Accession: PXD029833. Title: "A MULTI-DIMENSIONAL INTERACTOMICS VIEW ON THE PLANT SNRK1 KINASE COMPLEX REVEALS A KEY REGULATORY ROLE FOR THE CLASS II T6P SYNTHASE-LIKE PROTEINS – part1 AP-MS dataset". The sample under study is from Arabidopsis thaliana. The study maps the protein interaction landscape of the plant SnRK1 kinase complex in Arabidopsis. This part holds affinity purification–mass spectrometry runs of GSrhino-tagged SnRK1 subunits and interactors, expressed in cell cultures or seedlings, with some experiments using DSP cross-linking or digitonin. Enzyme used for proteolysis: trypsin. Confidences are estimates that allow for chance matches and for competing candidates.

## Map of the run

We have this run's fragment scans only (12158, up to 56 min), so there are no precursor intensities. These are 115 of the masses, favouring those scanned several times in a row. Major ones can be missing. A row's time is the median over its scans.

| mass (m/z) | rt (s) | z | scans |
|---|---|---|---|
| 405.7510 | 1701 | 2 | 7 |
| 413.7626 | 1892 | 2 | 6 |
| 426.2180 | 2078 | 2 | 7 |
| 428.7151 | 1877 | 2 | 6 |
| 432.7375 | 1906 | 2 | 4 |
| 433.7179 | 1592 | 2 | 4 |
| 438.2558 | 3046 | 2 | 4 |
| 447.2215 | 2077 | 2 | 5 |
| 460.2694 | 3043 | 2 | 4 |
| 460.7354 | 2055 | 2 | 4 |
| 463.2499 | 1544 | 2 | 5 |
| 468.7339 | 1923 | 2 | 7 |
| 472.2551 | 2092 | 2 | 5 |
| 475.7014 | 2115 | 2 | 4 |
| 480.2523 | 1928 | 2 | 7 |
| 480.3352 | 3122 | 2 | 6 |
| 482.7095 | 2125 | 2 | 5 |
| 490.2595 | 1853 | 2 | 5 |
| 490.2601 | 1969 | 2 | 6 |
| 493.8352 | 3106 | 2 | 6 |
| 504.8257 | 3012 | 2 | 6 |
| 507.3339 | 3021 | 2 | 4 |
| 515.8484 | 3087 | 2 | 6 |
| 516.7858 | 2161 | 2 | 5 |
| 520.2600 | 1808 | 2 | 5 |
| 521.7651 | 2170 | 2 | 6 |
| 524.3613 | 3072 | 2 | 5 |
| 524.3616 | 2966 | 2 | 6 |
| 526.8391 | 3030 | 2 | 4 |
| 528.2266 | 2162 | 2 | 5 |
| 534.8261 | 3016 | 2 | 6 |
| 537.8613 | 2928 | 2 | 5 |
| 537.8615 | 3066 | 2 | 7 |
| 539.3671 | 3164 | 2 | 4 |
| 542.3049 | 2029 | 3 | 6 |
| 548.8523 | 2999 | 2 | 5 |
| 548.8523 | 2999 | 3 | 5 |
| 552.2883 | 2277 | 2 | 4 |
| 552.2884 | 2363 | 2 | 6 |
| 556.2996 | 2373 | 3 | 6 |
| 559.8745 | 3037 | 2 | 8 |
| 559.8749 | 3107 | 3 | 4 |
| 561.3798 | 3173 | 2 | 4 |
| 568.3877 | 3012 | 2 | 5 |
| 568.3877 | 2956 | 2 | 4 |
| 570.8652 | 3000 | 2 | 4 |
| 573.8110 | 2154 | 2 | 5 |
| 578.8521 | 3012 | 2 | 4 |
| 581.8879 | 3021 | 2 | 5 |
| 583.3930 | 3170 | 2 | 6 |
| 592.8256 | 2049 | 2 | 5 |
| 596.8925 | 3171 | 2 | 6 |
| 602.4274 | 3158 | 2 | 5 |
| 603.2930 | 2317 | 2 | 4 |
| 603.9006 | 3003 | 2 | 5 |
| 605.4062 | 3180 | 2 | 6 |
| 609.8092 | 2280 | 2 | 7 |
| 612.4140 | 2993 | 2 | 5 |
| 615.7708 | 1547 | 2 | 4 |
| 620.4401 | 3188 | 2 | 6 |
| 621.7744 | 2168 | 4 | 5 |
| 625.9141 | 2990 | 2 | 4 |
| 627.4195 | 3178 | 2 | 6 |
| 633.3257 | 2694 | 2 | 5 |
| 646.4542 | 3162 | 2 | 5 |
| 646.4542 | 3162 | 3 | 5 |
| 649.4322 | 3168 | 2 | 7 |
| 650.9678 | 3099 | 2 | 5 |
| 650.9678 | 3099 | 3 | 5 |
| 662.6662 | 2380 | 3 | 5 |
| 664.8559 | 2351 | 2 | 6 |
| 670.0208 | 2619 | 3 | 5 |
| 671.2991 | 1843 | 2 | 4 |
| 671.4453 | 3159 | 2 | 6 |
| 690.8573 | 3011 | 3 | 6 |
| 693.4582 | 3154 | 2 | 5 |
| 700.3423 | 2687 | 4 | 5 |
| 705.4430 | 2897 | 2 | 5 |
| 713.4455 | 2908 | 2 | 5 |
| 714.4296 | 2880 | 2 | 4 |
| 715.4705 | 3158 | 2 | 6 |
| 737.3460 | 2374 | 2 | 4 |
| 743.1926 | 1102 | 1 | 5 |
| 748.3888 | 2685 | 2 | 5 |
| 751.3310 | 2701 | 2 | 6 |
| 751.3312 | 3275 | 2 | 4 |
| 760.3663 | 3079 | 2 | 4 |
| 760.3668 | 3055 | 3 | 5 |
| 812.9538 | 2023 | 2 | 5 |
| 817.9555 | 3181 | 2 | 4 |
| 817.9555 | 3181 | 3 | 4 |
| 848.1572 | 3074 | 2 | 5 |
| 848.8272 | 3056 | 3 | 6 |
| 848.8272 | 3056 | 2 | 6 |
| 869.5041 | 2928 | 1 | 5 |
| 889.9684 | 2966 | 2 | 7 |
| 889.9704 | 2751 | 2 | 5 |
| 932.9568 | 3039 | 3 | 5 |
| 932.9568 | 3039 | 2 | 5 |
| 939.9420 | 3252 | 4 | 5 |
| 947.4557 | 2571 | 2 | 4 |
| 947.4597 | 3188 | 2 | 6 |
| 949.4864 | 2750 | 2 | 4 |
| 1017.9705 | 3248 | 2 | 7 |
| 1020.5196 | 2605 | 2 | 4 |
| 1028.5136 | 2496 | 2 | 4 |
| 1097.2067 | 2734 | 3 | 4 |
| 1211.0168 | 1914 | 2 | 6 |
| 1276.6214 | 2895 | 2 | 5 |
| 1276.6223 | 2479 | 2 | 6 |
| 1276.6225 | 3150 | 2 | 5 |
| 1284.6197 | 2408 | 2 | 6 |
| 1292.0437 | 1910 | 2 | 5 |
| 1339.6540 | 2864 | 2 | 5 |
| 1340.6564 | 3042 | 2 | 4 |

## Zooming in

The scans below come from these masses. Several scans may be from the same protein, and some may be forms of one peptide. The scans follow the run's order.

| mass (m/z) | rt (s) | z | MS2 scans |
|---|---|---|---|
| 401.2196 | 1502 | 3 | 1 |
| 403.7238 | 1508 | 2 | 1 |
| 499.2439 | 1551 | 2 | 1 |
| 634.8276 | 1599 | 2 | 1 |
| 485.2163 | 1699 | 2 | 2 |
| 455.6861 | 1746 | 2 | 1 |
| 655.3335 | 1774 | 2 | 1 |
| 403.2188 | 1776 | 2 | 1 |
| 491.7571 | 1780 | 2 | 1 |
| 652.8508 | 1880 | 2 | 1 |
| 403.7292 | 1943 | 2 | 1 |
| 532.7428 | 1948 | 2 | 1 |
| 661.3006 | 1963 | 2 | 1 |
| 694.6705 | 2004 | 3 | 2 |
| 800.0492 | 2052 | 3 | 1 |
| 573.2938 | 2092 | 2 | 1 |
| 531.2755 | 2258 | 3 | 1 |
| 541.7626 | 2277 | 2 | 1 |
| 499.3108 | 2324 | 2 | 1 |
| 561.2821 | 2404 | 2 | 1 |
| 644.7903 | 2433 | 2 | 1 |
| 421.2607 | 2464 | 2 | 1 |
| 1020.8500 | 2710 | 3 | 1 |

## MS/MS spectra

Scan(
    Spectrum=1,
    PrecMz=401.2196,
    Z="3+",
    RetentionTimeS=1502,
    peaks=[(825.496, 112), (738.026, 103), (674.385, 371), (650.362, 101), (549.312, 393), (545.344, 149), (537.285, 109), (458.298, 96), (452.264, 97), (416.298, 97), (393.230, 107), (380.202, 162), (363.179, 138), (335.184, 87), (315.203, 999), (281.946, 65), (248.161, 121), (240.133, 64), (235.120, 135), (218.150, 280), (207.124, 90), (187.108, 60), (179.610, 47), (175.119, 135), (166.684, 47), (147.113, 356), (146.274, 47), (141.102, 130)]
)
Top hit: KGGHTATPHPAK - 99%
Annotation:
315.203	y(3)
549.312	y(5)
147.113	y(1)
218.150	y(2)
380.202	b(4)
363.179	b(4)-NH3
235.120	int. PH
537.285	y(11)^2+
650.362	y(6)
452.264	y(4)
207.124	int. PH-CO

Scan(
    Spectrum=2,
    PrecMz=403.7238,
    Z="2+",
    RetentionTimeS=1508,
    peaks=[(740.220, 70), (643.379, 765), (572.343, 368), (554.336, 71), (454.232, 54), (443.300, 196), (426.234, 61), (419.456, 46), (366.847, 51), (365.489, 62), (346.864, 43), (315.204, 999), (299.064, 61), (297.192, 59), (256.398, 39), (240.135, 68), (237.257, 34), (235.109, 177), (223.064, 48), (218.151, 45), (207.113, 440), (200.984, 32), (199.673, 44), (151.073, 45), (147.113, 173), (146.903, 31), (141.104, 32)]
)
Top hit: YAEKPAK - 99%
Annotation:
315.204	y(3)
643.379	y(6)
207.113	a(2)
572.343	y(5)
443.300	y(4)
235.109	b(2)
147.113	y(1)
554.336	y(5)-H2O
426.234	int. AEKP
297.192	y(3)-H2O
218.151	y(2)

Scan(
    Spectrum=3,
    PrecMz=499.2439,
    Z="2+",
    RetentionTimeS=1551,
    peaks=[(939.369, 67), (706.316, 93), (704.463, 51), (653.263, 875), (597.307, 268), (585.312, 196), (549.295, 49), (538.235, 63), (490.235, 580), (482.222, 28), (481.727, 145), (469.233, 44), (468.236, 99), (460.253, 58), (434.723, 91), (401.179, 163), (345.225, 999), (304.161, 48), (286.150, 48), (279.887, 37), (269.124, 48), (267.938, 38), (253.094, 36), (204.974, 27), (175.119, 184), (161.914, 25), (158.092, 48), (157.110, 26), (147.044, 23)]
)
Top hit: ERDHDLGR - 99%
Annotation:
345.225	y(3)
653.263	b(5)
490.235	parent-H2O^2+
597.307	y(5)
175.119	y(1)
401.179	b(3)
434.723	y(7)^2+
538.235	b(4)
460.253	y(4)
269.124	b(2)-NH3
286.150	b(2)
158.092	y(1)-NH3
253.094	int. DH
157.110	y(1)-H2O

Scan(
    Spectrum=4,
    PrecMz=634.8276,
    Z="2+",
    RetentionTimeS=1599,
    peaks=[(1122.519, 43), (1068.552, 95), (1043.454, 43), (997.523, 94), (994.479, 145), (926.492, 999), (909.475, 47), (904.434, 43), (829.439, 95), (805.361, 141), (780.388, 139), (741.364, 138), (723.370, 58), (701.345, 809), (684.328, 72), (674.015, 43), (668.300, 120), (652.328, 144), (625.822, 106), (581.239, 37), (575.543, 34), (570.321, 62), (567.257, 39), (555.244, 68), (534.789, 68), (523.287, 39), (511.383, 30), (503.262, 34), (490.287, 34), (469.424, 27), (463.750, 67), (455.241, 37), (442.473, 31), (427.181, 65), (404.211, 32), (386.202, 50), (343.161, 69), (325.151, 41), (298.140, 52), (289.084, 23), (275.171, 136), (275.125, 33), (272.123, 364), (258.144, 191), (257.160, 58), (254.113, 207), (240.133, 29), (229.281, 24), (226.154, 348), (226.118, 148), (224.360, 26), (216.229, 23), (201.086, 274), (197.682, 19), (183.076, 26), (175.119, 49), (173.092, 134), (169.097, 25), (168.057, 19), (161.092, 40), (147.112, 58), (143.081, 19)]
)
Top hit: EAAAPKPAEEQK - 99%
Annotation:
926.492	y(8)
701.345	y(6)
272.123	b(3)
226.154	int. PK
201.086	b(2)
254.113	b(3)-H2O
258.144	y(2)-NH3
994.479	b(10)
652.328	int. PKPAEE
275.171	y(2)
173.092	a(2)
625.822	parent-H2O^2+
829.439	y(7)
1068.552	y(10)
997.523	y(9)
343.161	b(4)
555.244	int. PAEEQ
534.789	y(10)^2+
463.750	y(8)^2+
427.181	int. PAEE
257.160	y(2)-H2O
147.112	y(1)
298.140	int. PAE
386.202	y(3)-H2O
909.475	y(8)-NH3
325.151	b(4)-H2O
523.287	int. PKPAE
455.241	y(8)-NH3^2+
404.211	y(3)
240.133	int. AAP
183.076	b(2)-H2O
169.097	int. AP
143.081	int. AA

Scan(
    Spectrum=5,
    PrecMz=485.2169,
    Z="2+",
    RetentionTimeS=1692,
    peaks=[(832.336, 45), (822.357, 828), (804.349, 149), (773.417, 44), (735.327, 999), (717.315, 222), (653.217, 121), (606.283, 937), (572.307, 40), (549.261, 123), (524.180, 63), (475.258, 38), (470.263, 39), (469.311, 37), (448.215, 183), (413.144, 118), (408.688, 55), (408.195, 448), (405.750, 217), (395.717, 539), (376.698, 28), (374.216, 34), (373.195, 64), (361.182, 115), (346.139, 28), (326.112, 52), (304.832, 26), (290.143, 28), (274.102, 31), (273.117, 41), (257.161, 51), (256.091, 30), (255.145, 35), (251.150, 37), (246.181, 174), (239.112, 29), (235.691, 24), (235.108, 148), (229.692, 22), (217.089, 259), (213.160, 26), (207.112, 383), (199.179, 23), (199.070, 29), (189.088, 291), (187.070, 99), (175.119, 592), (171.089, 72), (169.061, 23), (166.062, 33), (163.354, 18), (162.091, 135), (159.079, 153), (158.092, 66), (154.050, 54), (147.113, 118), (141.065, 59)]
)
Top hit: FSEGTSADR - 99%
Annotation:
735.327	y(7)
606.283	y(6)
822.357	y(8)
175.119	y(1)
207.112	a(2)
189.088	int. TS
717.315	y(7)-H2O
448.215	y(4)
804.349	y(8)-H2O
235.108	b(2)
549.261	y(5)
361.182	y(3)
187.070	int. EG
158.092	y(1)-NH3
273.117	y(2)-NH3
274.102	int. SEG
256.091	int. SEG-H2O
290.143	y(2)
346.139	b(3)-H2O
169.061	int. EG-H2O

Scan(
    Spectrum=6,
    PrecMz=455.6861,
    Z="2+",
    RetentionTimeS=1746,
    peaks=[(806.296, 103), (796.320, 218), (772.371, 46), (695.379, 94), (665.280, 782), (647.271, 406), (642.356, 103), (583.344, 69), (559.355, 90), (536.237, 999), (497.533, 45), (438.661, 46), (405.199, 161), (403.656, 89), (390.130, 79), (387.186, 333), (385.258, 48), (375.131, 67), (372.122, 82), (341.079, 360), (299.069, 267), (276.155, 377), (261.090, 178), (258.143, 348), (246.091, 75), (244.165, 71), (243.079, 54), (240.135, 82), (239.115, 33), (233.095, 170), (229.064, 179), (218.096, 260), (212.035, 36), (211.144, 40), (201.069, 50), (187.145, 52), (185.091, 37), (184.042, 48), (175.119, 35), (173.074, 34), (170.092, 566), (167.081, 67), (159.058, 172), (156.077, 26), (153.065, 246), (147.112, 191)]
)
Top hit: NMEMEEK - 99%
Annotation:
536.237	y(4)
665.280	y(5)
647.271	y(5)-H2O
276.155	y(2)
258.143	y(2)-H2O
387.186	y(3)-H2O
218.096	a(2)
796.320	y(6)
147.112	y(1)
229.064	b(2)-NH3
261.090	int. ME
233.095	int. ME-CO
405.199	y(3)
372.122	int. EME-H2O
390.130	int. EME
246.091	b(2)
375.131	b(3)
243.079	int. ME-H2O

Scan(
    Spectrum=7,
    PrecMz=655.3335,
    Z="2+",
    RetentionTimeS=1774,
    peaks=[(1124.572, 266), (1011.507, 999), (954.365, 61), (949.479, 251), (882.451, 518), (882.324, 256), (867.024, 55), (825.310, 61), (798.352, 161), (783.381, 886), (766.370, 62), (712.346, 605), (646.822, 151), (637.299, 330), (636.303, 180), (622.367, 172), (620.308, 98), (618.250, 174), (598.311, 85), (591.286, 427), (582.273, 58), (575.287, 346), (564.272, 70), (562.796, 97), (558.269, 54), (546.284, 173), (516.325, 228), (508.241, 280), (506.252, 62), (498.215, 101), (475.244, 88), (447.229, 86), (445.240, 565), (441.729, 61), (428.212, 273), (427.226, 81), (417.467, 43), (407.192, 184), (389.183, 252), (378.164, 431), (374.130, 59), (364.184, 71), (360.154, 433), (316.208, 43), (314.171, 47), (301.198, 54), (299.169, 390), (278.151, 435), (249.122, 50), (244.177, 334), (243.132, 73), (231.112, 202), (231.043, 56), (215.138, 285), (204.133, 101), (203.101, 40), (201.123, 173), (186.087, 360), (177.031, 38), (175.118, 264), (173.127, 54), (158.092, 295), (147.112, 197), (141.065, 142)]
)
Top hit: NAIEVAHQSANR - 99%
Annotation:
783.381	y(7)
712.346	y(6)
882.451	y(8)
299.169	b(3)
186.087	b(2)
575.287	y(5)
158.092	a(2)
215.138	int. IE-CO
428.212	b(4)
1124.572	y(10)
175.118	y(1)
646.822	parent-NH3^2+
562.796	y(10)^2+
447.229	y(4)
243.132	int. IE
506.252	y(9)^2+
441.729	y(8)^2+
314.171	int. AIE

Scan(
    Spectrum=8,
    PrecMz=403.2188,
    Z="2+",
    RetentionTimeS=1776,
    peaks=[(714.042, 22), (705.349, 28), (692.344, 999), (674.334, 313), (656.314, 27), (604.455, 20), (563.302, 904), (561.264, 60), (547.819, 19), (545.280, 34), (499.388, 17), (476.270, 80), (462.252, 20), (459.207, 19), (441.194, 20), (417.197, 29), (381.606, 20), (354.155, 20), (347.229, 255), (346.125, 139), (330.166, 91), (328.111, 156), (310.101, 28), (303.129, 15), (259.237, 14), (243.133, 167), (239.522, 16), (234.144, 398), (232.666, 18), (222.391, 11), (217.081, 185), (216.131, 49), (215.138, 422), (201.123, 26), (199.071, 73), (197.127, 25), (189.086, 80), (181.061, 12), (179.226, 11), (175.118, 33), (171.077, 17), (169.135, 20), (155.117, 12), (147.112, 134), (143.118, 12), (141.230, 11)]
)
Top hit: IESELSK - 98%
Annotation:
692.344	y(6)
563.302	y(5)
215.138	a(2)
234.144	y(2)
674.334	y(6)-H2O
347.229	y(3)
217.081	int. ES
243.133	b(2)
328.111	int. ESE-H2O
346.125	int. ESE
147.112	y(1)
330.166	b(3)
476.270	y(4)
189.086	int. ES-CO
199.071	int. ES-H2O
216.131	y(2)-H2O
417.197	int. SELS
201.123	int. LS
441.194	b(4)-H2O
459.207	b(4)

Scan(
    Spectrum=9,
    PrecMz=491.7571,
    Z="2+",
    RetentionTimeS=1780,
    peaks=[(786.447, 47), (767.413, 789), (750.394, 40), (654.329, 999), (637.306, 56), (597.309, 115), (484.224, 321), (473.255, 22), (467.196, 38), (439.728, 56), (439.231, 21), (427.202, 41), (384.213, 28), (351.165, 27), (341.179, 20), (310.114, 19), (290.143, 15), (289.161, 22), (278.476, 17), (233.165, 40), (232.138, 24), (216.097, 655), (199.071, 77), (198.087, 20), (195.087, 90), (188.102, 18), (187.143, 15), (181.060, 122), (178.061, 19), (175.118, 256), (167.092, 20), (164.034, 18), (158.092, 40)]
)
Top hit: SQIGLGHDR - 99%
Annotation:
654.329	y(6)
767.413	y(7)
216.097	b(2)
484.224	y(4)
175.118	y(1)
597.309	y(5)
195.087	int. GH
199.071	b(2)-NH3
637.306	y(6)-NH3
439.728	y(8)-NH3^2+
427.202	y(3)
750.394	y(7)-NH3
158.092	y(1)-NH3
467.196	y(4)-NH3
384.213	y(7)^2+
439.231	y(8)-H2O^2+
198.087	b(2)-H2O
167.092	int. GH-CO
310.114	int. GHD
188.102	a(2)
290.143	y(2)

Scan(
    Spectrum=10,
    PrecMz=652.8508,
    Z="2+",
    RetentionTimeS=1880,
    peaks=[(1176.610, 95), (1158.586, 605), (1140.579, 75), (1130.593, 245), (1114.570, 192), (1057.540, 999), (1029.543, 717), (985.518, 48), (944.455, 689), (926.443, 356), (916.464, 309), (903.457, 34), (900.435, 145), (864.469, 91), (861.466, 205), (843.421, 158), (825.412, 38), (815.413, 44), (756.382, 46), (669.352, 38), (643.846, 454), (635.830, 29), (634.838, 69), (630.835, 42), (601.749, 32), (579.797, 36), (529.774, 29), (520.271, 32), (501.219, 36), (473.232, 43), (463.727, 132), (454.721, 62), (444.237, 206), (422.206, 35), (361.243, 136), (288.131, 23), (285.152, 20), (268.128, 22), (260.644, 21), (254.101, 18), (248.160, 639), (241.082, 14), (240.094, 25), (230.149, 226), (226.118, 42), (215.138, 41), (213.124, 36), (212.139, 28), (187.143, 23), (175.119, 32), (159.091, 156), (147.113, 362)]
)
Top hit: WTRPQSSTLTK - 99%
Annotation:
1057.540	b(9)
1029.543	a(9)
944.455	b(8)
248.160	y(2)
1158.586	b(10)
643.846	parent-H2O^2+
147.113	y(1)
926.443	b(8)-H2O
916.464	a(8)
1130.593	a(10)
230.149	y(2)-H2O
444.237	b(3)
861.466	y(8)
159.091	Imm-W
361.243	y(3)
463.727	b(8)-H2O^2+
1140.579	b(10)-H2O
756.382	b(6)
226.118	int. PQ
215.138	int. TL
669.352	b(5)
579.797	b(10)^2+
422.206	b(7)^2+
520.271	b(9)-H2O^2+
187.143	int. TL-CO
288.131	b(2)

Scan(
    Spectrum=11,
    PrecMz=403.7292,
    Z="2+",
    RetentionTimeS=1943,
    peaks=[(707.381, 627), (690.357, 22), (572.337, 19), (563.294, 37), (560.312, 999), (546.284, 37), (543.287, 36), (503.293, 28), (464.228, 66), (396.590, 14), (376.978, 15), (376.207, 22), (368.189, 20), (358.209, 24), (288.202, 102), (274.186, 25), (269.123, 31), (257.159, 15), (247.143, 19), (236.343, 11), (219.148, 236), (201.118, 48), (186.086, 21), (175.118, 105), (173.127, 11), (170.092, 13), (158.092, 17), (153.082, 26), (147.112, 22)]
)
Top hit: VFGQTVR - 99%
Annotation:
560.312	y(5)
707.381	y(6)
219.148	a(2)
175.118	y(1)
543.287	y(5)-NH3
503.293	y(4)
274.186	y(2)
358.209	y(3)-NH3
690.357	y(6)-NH3
186.086	int. GQ
247.143	b(2)
158.092	y(1)-NH3
257.159	y(2)-NH3

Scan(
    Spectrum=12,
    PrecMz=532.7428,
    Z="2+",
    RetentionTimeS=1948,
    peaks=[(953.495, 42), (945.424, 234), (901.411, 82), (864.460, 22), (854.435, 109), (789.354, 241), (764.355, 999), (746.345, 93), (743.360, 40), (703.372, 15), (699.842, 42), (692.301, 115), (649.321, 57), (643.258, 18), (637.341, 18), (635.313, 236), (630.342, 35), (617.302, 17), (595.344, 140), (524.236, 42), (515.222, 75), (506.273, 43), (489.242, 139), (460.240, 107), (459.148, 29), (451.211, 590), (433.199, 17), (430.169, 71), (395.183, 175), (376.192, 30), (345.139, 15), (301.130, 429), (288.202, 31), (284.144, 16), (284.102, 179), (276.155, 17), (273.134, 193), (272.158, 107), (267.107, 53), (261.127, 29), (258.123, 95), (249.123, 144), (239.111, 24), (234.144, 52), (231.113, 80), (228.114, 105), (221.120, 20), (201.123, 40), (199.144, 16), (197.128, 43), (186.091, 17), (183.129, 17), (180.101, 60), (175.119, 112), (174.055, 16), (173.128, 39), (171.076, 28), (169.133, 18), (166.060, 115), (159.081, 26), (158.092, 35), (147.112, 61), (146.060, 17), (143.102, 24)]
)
Top hit: YHEEW(diox)IR - 90%
Annotation:
764.355	y(5)
451.211	y(6)^2+
301.130	b(2)
635.313	y(4)
273.134	a(2)
489.242	y(3)-NH3
175.119	y(1)
746.345	y(5)-H2O
901.411	y(6)
430.169	b(3)
267.107	int. HE
506.273	y(3)
158.092	y(1)-NH3
288.202	y(2)
239.111	int. HE-CO
617.302	y(4)-H2O

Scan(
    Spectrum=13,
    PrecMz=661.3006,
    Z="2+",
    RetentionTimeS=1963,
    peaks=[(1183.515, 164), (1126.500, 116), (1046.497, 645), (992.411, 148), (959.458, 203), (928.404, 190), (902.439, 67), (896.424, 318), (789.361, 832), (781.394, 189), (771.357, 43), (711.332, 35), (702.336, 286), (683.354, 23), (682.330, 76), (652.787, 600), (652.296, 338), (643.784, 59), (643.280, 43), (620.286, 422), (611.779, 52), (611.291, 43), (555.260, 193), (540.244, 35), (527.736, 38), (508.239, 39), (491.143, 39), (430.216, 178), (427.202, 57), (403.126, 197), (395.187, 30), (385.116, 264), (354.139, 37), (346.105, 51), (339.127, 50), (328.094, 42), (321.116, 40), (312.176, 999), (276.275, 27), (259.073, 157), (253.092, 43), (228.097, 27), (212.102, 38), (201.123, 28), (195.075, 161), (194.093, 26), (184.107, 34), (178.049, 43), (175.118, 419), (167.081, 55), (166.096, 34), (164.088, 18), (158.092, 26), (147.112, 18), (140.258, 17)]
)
Top hit: QM(ox)SGLSFQDHR - 99%
Annotation:
312.176	y(2)
789.361	y(6)
1046.497	y(9)
652.787	parent-NH3^2+
175.118	y(1)
652.296	parent-H2O^2+
959.458	y(8)
403.126	b(4)-NH3
555.260	y(4)
259.073	b(2)-NH3
992.411	b(9)-H2O
902.439	y(7)
427.202	y(3)
346.105	b(3)-NH3
253.092	int. DH
771.357	y(6)-H2O
212.102	b(2)-CH4SO
395.187	y(6)^2+
201.123	int. LS
158.092	y(1)-NH3

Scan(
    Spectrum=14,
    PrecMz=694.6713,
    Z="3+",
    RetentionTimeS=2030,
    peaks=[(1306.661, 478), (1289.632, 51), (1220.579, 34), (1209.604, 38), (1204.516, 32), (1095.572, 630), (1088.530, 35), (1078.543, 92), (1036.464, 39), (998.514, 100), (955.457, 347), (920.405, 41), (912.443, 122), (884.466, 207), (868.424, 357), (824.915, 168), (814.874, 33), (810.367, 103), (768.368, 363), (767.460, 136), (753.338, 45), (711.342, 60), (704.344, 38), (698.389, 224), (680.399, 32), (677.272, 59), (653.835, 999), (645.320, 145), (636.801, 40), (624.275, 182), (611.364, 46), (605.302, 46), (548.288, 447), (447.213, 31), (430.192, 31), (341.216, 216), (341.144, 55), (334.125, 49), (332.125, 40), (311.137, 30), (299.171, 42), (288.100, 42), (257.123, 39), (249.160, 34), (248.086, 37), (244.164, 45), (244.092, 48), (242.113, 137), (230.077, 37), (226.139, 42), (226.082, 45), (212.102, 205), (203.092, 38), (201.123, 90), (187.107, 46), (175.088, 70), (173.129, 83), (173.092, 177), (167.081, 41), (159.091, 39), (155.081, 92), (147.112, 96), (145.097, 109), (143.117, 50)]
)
Top hit: ATSSSLNDPNPNWSNRPPK - 99%
Annotation:
653.835	y(11)^2+
1095.572	y(9)
1306.661	y(11)
548.288	y(9)^2+
768.368	y(13)^2+
868.424	y(15)^2+
955.457	y(17)^2+
698.389	y(6)
341.216	y(3)
884.466	y(7)
212.102	int. PN
173.092	b(2)
824.915	y(14)^2+
645.320	y(11)-NH3^2+
242.113	b(3)-H2O
145.097	a(2)
998.514	y(8)
147.112	y(1)
1078.543	y(9)-NH3
155.081	b(2)-H2O
201.123	int. SL
173.129	int. SL-CO
711.342	y(12)^2+
1289.632	y(11)-NH3
611.364	y(5)
605.302	y(10)^2+
244.164	y(2)
159.091	Imm-W
1209.604	y(10)
230.077	int. ND
249.160	y(4)^2+
430.192	int. SLND

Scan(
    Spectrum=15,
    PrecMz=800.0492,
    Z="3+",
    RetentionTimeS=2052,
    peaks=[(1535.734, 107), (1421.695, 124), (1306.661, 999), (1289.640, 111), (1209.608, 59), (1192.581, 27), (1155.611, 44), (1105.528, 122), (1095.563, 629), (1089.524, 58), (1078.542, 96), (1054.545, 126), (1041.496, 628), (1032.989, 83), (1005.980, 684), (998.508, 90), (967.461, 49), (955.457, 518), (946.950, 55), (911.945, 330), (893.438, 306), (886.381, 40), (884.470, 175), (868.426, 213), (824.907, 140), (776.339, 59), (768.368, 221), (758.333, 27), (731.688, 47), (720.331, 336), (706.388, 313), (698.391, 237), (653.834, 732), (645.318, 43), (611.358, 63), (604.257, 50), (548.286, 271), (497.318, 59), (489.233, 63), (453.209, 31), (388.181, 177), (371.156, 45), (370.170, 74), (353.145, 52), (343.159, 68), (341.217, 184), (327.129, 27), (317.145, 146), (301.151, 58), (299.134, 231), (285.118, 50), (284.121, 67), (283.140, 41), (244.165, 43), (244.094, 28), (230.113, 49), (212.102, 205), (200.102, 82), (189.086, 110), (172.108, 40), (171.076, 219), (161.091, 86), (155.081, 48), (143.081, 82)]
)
Against scan 14, the neutral mass is about 316.13 Da heavier. Recurring here: scan 14's y(9)^2+, y(10), y(11), y(11)^2+, y(13)^2+, y(14)^2+, y(15)^2+ and y(17)^2+. Moved by the same mass: scan 14's b(2) to 489.233 (b(5) here).
Top hit: STQATSSSLNDPNPNWSNRPPK - 99%
Annotation:
1306.661	y(11)
653.834	y(11)^2+
1005.980	y(18)^2+
1095.563	y(9)
1041.496	y(19)^2+
955.457	y(17)^2+
911.945	y(16)^2+
548.286	y(9)^2+
698.391	y(6)
299.134	b(3)-H2O
768.368	y(13)^2+
171.076	b(2)-H2O
868.426	y(15)^2+
212.102	int. PN
341.217	y(3)
388.181	b(4)
884.470	y(7)
317.145	b(3)
824.907	y(14)^2+
1421.695	y(12)
1105.528	y(20)^2+
1289.640	y(11)-NH3
189.086	b(2)
1535.734	y(13)
1078.542	y(9)-NH3
998.508	y(8)
161.091	a(2)
1032.989	y(19)-NH3^2+
200.102	int. QA
370.170	b(4)-H2O
343.159	int. LND
489.233	b(5)
611.358	y(5)
1209.608	y(10)
497.318	y(4)
301.151	int. TQA
946.950	y(17)-NH3^2+
230.113	int. TQ
371.156	b(4)-NH3
244.165	y(2)
645.318	y(11)-NH3^2+
283.140	int. TQA-H2O
172.108	int. QA-CO
327.129	int. NDP
1192.581	y(10)-NH3

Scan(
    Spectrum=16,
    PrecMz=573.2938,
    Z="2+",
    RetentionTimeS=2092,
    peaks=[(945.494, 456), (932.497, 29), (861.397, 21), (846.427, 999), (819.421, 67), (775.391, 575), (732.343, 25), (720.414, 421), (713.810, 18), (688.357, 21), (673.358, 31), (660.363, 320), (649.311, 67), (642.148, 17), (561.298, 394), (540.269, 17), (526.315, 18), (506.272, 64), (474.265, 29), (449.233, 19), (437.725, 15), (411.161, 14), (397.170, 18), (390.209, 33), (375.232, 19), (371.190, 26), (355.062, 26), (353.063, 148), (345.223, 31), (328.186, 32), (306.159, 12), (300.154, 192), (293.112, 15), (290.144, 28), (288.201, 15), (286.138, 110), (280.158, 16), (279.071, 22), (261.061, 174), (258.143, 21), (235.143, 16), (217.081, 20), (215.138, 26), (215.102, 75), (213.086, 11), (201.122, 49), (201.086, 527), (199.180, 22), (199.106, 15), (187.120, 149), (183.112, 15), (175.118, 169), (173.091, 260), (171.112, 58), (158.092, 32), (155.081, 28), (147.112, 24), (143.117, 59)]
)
Top hit: AEVADVSEAVR - 99%
Annotation:
846.427	y(8)
775.391	y(7)
201.086	b(2)
945.494	y(9)
561.298	y(5)
660.363	y(6)
173.091	a(2)
300.154	b(3)
175.118	y(1)
286.138	int. VAD
215.102	int. DV
143.117	int. VA-CO
171.112	int. VA
158.092	y(1)-NH3
345.223	y(3)
474.265	y(4)
371.190	b(4)
217.081	int. SE

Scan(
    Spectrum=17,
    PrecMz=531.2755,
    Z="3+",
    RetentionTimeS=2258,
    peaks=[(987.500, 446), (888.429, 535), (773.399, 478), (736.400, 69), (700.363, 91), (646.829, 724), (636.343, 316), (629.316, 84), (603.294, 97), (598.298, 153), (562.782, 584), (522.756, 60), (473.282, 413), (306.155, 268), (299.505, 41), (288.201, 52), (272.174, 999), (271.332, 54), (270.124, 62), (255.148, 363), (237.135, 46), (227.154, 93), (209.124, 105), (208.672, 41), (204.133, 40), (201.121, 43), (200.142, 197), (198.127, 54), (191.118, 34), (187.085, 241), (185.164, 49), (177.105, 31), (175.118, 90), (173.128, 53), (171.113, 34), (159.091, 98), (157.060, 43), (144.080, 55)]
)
Top hit: WIPAHVDHYGLGAR - 99%
Annotation:
272.174	a(2)
646.829	y(12)^2+
562.782	y(10)^2+
888.429	y(8)
773.399	y(7)
987.500	y(9)
473.282	y(5)
636.343	y(6)
306.155	int. PAH
598.298	y(11)^2+
159.091	Imm-W
175.118	y(1)
237.135	int. HV
171.113	int. GL

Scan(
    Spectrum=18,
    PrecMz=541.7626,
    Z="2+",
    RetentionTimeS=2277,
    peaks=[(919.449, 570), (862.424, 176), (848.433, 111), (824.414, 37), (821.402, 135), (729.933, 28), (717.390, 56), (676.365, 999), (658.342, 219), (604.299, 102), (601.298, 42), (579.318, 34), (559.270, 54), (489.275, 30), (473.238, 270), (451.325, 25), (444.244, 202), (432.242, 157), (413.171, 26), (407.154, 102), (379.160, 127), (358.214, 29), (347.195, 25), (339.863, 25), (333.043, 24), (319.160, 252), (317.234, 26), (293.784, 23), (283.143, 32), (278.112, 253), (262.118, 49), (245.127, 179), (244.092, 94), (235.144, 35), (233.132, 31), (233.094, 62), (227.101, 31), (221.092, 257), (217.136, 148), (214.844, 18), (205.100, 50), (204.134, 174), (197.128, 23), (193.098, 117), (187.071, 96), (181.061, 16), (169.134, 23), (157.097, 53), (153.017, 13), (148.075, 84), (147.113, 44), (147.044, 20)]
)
Top hit: YGGEPFIDGK - 90%; alternatively YGGEPFLDGK - 5%
Annotation (best match):
676.365	y(6)
919.449	y(9)
473.238	int. PFID
221.092	b(2)
278.112	b(3)
319.160	y(3)
245.127	int. PF
862.424	y(8)
204.134	y(2)
432.242	y(4)
379.160	a(4)
193.098	a(2)
407.154	b(4)
187.071	int. GE
244.092	int. GGE
147.113	y(1)
579.318	y(5)
227.101	int. EP
358.214	int. PFI

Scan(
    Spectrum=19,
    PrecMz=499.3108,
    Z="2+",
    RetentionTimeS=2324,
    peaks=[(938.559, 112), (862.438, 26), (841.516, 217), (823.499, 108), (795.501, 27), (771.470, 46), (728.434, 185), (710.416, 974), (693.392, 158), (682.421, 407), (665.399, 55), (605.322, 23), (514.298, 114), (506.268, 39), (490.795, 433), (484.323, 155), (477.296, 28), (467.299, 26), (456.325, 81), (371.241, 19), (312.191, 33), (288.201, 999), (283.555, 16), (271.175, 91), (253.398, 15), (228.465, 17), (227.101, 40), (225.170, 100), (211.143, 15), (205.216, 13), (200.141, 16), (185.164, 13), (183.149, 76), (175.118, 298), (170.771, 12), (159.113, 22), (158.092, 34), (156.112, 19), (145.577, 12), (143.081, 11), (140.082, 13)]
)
Top hit: RITIPEIR - 99%
Annotation:
288.201	y(2)
710.416	b(6)
490.795	parent-NH3^2+
682.421	a(6)
175.118	y(1)
841.516	y(7)
728.434	y(6)
693.392	b(6)-NH3
484.323	b(4)
514.298	y(4)
823.499	b(7)
271.175	y(2)-NH3
456.325	a(4)
183.149	int. IP-CO
227.101	int. PE
158.092	y(1)-NH3
312.191	int. TIP
795.501	a(7)
467.299	b(4)-NH3
371.241	b(3)
211.143	int. IP

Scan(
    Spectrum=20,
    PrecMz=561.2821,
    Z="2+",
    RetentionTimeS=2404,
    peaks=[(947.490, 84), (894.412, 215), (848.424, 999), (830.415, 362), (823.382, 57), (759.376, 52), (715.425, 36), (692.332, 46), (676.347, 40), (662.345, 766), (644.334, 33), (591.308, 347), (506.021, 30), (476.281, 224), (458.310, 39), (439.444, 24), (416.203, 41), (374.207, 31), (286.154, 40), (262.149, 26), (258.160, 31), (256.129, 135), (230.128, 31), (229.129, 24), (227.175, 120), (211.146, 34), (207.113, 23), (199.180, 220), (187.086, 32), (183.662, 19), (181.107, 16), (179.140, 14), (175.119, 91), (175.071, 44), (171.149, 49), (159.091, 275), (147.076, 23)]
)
Top hit: SSVWADTLSR - 99%
Annotation:
848.424	y(7)
662.345	y(6)
830.415	y(7)-H2O
591.308	y(5)
159.091	Imm-W
476.281	y(4)
256.129	b(3)-H2O
175.119	y(1)
947.490	y(8)
175.071	b(2)
416.203	y(7)-NH3^2+
286.154	int. VW
644.334	y(6)-H2O
258.160	int. VW-CO
262.149	y(2)
147.076	a(2)

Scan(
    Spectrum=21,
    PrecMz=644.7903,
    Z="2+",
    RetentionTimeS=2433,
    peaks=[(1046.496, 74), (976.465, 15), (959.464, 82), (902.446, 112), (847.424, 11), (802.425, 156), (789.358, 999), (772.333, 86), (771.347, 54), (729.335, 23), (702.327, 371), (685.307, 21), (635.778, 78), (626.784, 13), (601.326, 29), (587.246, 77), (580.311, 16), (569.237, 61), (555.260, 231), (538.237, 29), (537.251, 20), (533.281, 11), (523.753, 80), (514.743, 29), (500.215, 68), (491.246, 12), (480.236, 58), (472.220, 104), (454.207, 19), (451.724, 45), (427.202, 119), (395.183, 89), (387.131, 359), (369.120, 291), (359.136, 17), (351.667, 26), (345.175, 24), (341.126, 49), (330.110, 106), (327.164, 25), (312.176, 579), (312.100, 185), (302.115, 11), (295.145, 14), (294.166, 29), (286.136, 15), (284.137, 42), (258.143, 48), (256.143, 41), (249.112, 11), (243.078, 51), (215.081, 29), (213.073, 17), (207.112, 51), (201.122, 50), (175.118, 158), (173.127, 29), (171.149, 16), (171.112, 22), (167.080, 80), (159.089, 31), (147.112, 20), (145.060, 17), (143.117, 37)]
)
Against scan 13, the neutral mass is about 33.02 Da lighter. Shared peaks include scan 13's y(2), y(3), y(4), y(6), y(6)^2+, y(7), y(8) and y(9).
Top hit: (pyro)-QMSGLSFQDHR - 99%
Annotation:
789.358	y(6)
312.176	y(2)
702.327	y(5)
387.131	b(4)
369.120	b(4)-H2O
555.260	y(4)
312.100	b(3)-H2O
175.118	y(1)
427.202	y(3)
902.446	y(7)
330.110	b(3)
472.220	a(5)
395.183	y(6)^2+
772.333	y(6)-NH3
959.464	y(8)
523.753	y(9)^2+
635.778	parent-H2O^2+
587.246	b(6)
1046.496	y(9)
500.215	b(5)
569.237	b(6)-H2O
480.236	y(8)^2+
771.347	y(6)-H2O
243.078	b(2)
201.122	int. LS
258.143	int. SGL
451.724	y(7)^2+
143.117	int. GL-CO
514.743	y(9)-H2O^2+
215.081	a(2)
173.127	int. LS-CO
294.166	y(2)-H2O
538.237	y(4)-NH3
351.667	y(5)^2+
345.175	int. SGLS
171.112	int. GL
685.307	y(5)-NH3
537.251	y(4)-H2O
145.060	int. SG
359.136	a(4)
302.115	a(3)

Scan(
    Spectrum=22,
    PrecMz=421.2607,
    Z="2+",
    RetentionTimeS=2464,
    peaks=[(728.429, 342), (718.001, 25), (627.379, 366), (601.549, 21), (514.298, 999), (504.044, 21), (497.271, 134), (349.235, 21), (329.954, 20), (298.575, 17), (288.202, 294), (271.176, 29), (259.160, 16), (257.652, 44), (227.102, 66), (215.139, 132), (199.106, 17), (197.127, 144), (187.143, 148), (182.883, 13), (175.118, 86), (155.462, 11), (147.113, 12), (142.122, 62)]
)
Against scan 19, the neutral mass is about 156.10 Da lighter. Shared peaks include scan 19's y(1), y(2), y(4) and y(6). Moved by the same mass: that scan's b(3) to 215.139 (b(2) here).
Top hit: ITIPEIR - 99%
Annotation:
514.298	y(4)
627.379	y(5)
728.429	y(6)
288.202	y(2)
187.143	a(2)
197.127	b(2)-H2O
497.271	y(4)-NH3
215.139	b(2)
175.118	y(1)
227.102	int. PE
257.652	y(4)^2+
271.176	y(2)-NH3
199.106	int. PE-CO

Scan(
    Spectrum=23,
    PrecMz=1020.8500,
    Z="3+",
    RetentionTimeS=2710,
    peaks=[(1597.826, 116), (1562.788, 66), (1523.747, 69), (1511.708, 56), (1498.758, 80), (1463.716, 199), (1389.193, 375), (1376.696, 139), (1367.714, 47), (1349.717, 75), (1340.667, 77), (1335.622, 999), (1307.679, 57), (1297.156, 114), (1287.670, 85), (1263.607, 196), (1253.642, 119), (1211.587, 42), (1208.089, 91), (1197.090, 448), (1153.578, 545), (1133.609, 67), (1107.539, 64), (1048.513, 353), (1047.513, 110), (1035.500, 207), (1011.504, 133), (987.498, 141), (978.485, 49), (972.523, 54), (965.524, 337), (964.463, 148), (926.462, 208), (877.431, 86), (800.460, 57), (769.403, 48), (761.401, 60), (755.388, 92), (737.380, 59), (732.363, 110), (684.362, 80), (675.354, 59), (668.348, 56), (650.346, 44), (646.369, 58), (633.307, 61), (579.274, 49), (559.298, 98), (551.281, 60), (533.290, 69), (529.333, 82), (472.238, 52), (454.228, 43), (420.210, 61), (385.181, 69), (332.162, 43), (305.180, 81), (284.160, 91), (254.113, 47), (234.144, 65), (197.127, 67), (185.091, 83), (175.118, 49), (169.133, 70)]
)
Top hit: VPSPSSLSPLPAFSMVKPMNMTDILDASK - 98%
Annotation:
1335.622	y(12)
1153.578	y(21)^2+
1197.090	y(22)^2+
1389.193	y(26)^2+
1048.513	y(19)^2+
965.524	b(10)
926.462	y(26)^3+
1463.716	y(13)
964.463	y(17)^2+
1253.642	y(23)^2+
1597.826	b(16)
1297.156	y(24)^2+
732.363	y(13)^2+
755.388	b(8)
284.160	b(3)
1208.089	b(23)^2+
185.091	int. PS
305.180	y(3)
1498.758	b(15)
1340.667	y(25)^2+
1349.717	b(14)-H2O
169.133	a(2)
533.290	y(5)
1133.609	b(12)
197.127	b(2)
1562.788	y(14)
234.144	y(2)
1107.539	y(10)
633.307	int. PAFSMV
420.210	y(4)
761.401	y(7)
737.380	b(8)-H2O
646.369	y(6)
668.348	b(7)
472.238	int. PSSLS
1367.714	b(14)
650.346	b(7)-H2O

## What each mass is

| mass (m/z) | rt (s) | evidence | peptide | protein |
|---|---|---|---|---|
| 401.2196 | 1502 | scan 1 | KGGHTATPHPAK | HDT2 |
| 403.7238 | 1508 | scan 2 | YAEKPAK | ERD15 |
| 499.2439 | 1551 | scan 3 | ERDHDLGR | RRC1 |
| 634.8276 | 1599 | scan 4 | EAAAPKPAEEQK | GRF4 |
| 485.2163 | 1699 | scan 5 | FSEGTSADR | RPT4B (or a close relative) |
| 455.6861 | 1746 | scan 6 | NMEMEEK | KIN11 (or a close relative) |
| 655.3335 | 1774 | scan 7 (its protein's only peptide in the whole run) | NAIEVAHQSANR | MND1 (rests on one peptide) |
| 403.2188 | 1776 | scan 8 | IESELSK | GRF4 (or a close relative) |
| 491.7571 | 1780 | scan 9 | SQIGLGHDR | BRO1 |
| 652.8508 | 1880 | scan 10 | WTRPQSSTLTK | BRO1 |
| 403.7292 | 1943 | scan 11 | VFGQTVR | EPSIN2 |
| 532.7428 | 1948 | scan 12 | YHEEW(diox)IR | MORF8 |
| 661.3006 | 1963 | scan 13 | QM(ox)SGLSFQDHR | BRO1 |
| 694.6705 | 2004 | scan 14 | ATSSSLNDPNPNWSNRPPK | MORF8 |
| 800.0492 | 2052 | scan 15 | STQATSSSLNDPNPNWSNRPPK | MORF8 |
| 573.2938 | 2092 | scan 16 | AEVADVSEAVR | PKP1 |
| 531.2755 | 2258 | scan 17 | WIPAHVDHYGLGAR | KIN11 |
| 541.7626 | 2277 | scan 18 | YGGEPFIDGK | MORF8 |
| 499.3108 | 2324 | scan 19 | RITIPEIR | KIN11 |
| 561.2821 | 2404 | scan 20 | SSVWADTLSR | EPSIN2 |
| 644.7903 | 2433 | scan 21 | (pyro)-QMSGLSFQDHR | BRO1 |
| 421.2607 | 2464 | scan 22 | ITIPEIR | KIN11 |
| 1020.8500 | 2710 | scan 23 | VPSPSSLSPLPAFSMVKPMNMTDILDASK | BRO1 |

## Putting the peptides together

- Scans 4 and 8: 2 peptides of 14-3-3-like protein GF14 phi (GRF4, P46077). These scans cover residues 98-104 and 254-265 of its 267 residues. 1 of the peptides could also come from a close relative.
- Scans 6, 17, 19 and 22: 4 peptides of SNF1-related protein kinase catalytic subunit alpha KIN11 (KIN11, P92958). These scans cover residues 58-64, 260-267 and 371-384 of its 512 residues. 1 of the peptides could also come from a close relative.
- Scans 9, 10, 13, 21 and 23: 4 peptides of Vacuolar-sorting protein BRO1 (BRO1, F4HXZ1). These scans cover residues 133-141, 334-362, 488-498 and 721-731 of its 846 residues.
- Scans 11 and 20: 2 peptides of Clathrin interactor EPSIN 2 (EPSIN2, Q67YI9). These scans cover residues 4-10 and 715-724 of its 895 residues.
- Scans 12, 14, 15 and 18: 4 peptides of Multiple organellar RNA editing factor 8, chloroplastic/mitochondrial (MORF8, Q9LKA5). These scans cover residues 66-87, 183-192 and 200-206 of its 395 residues.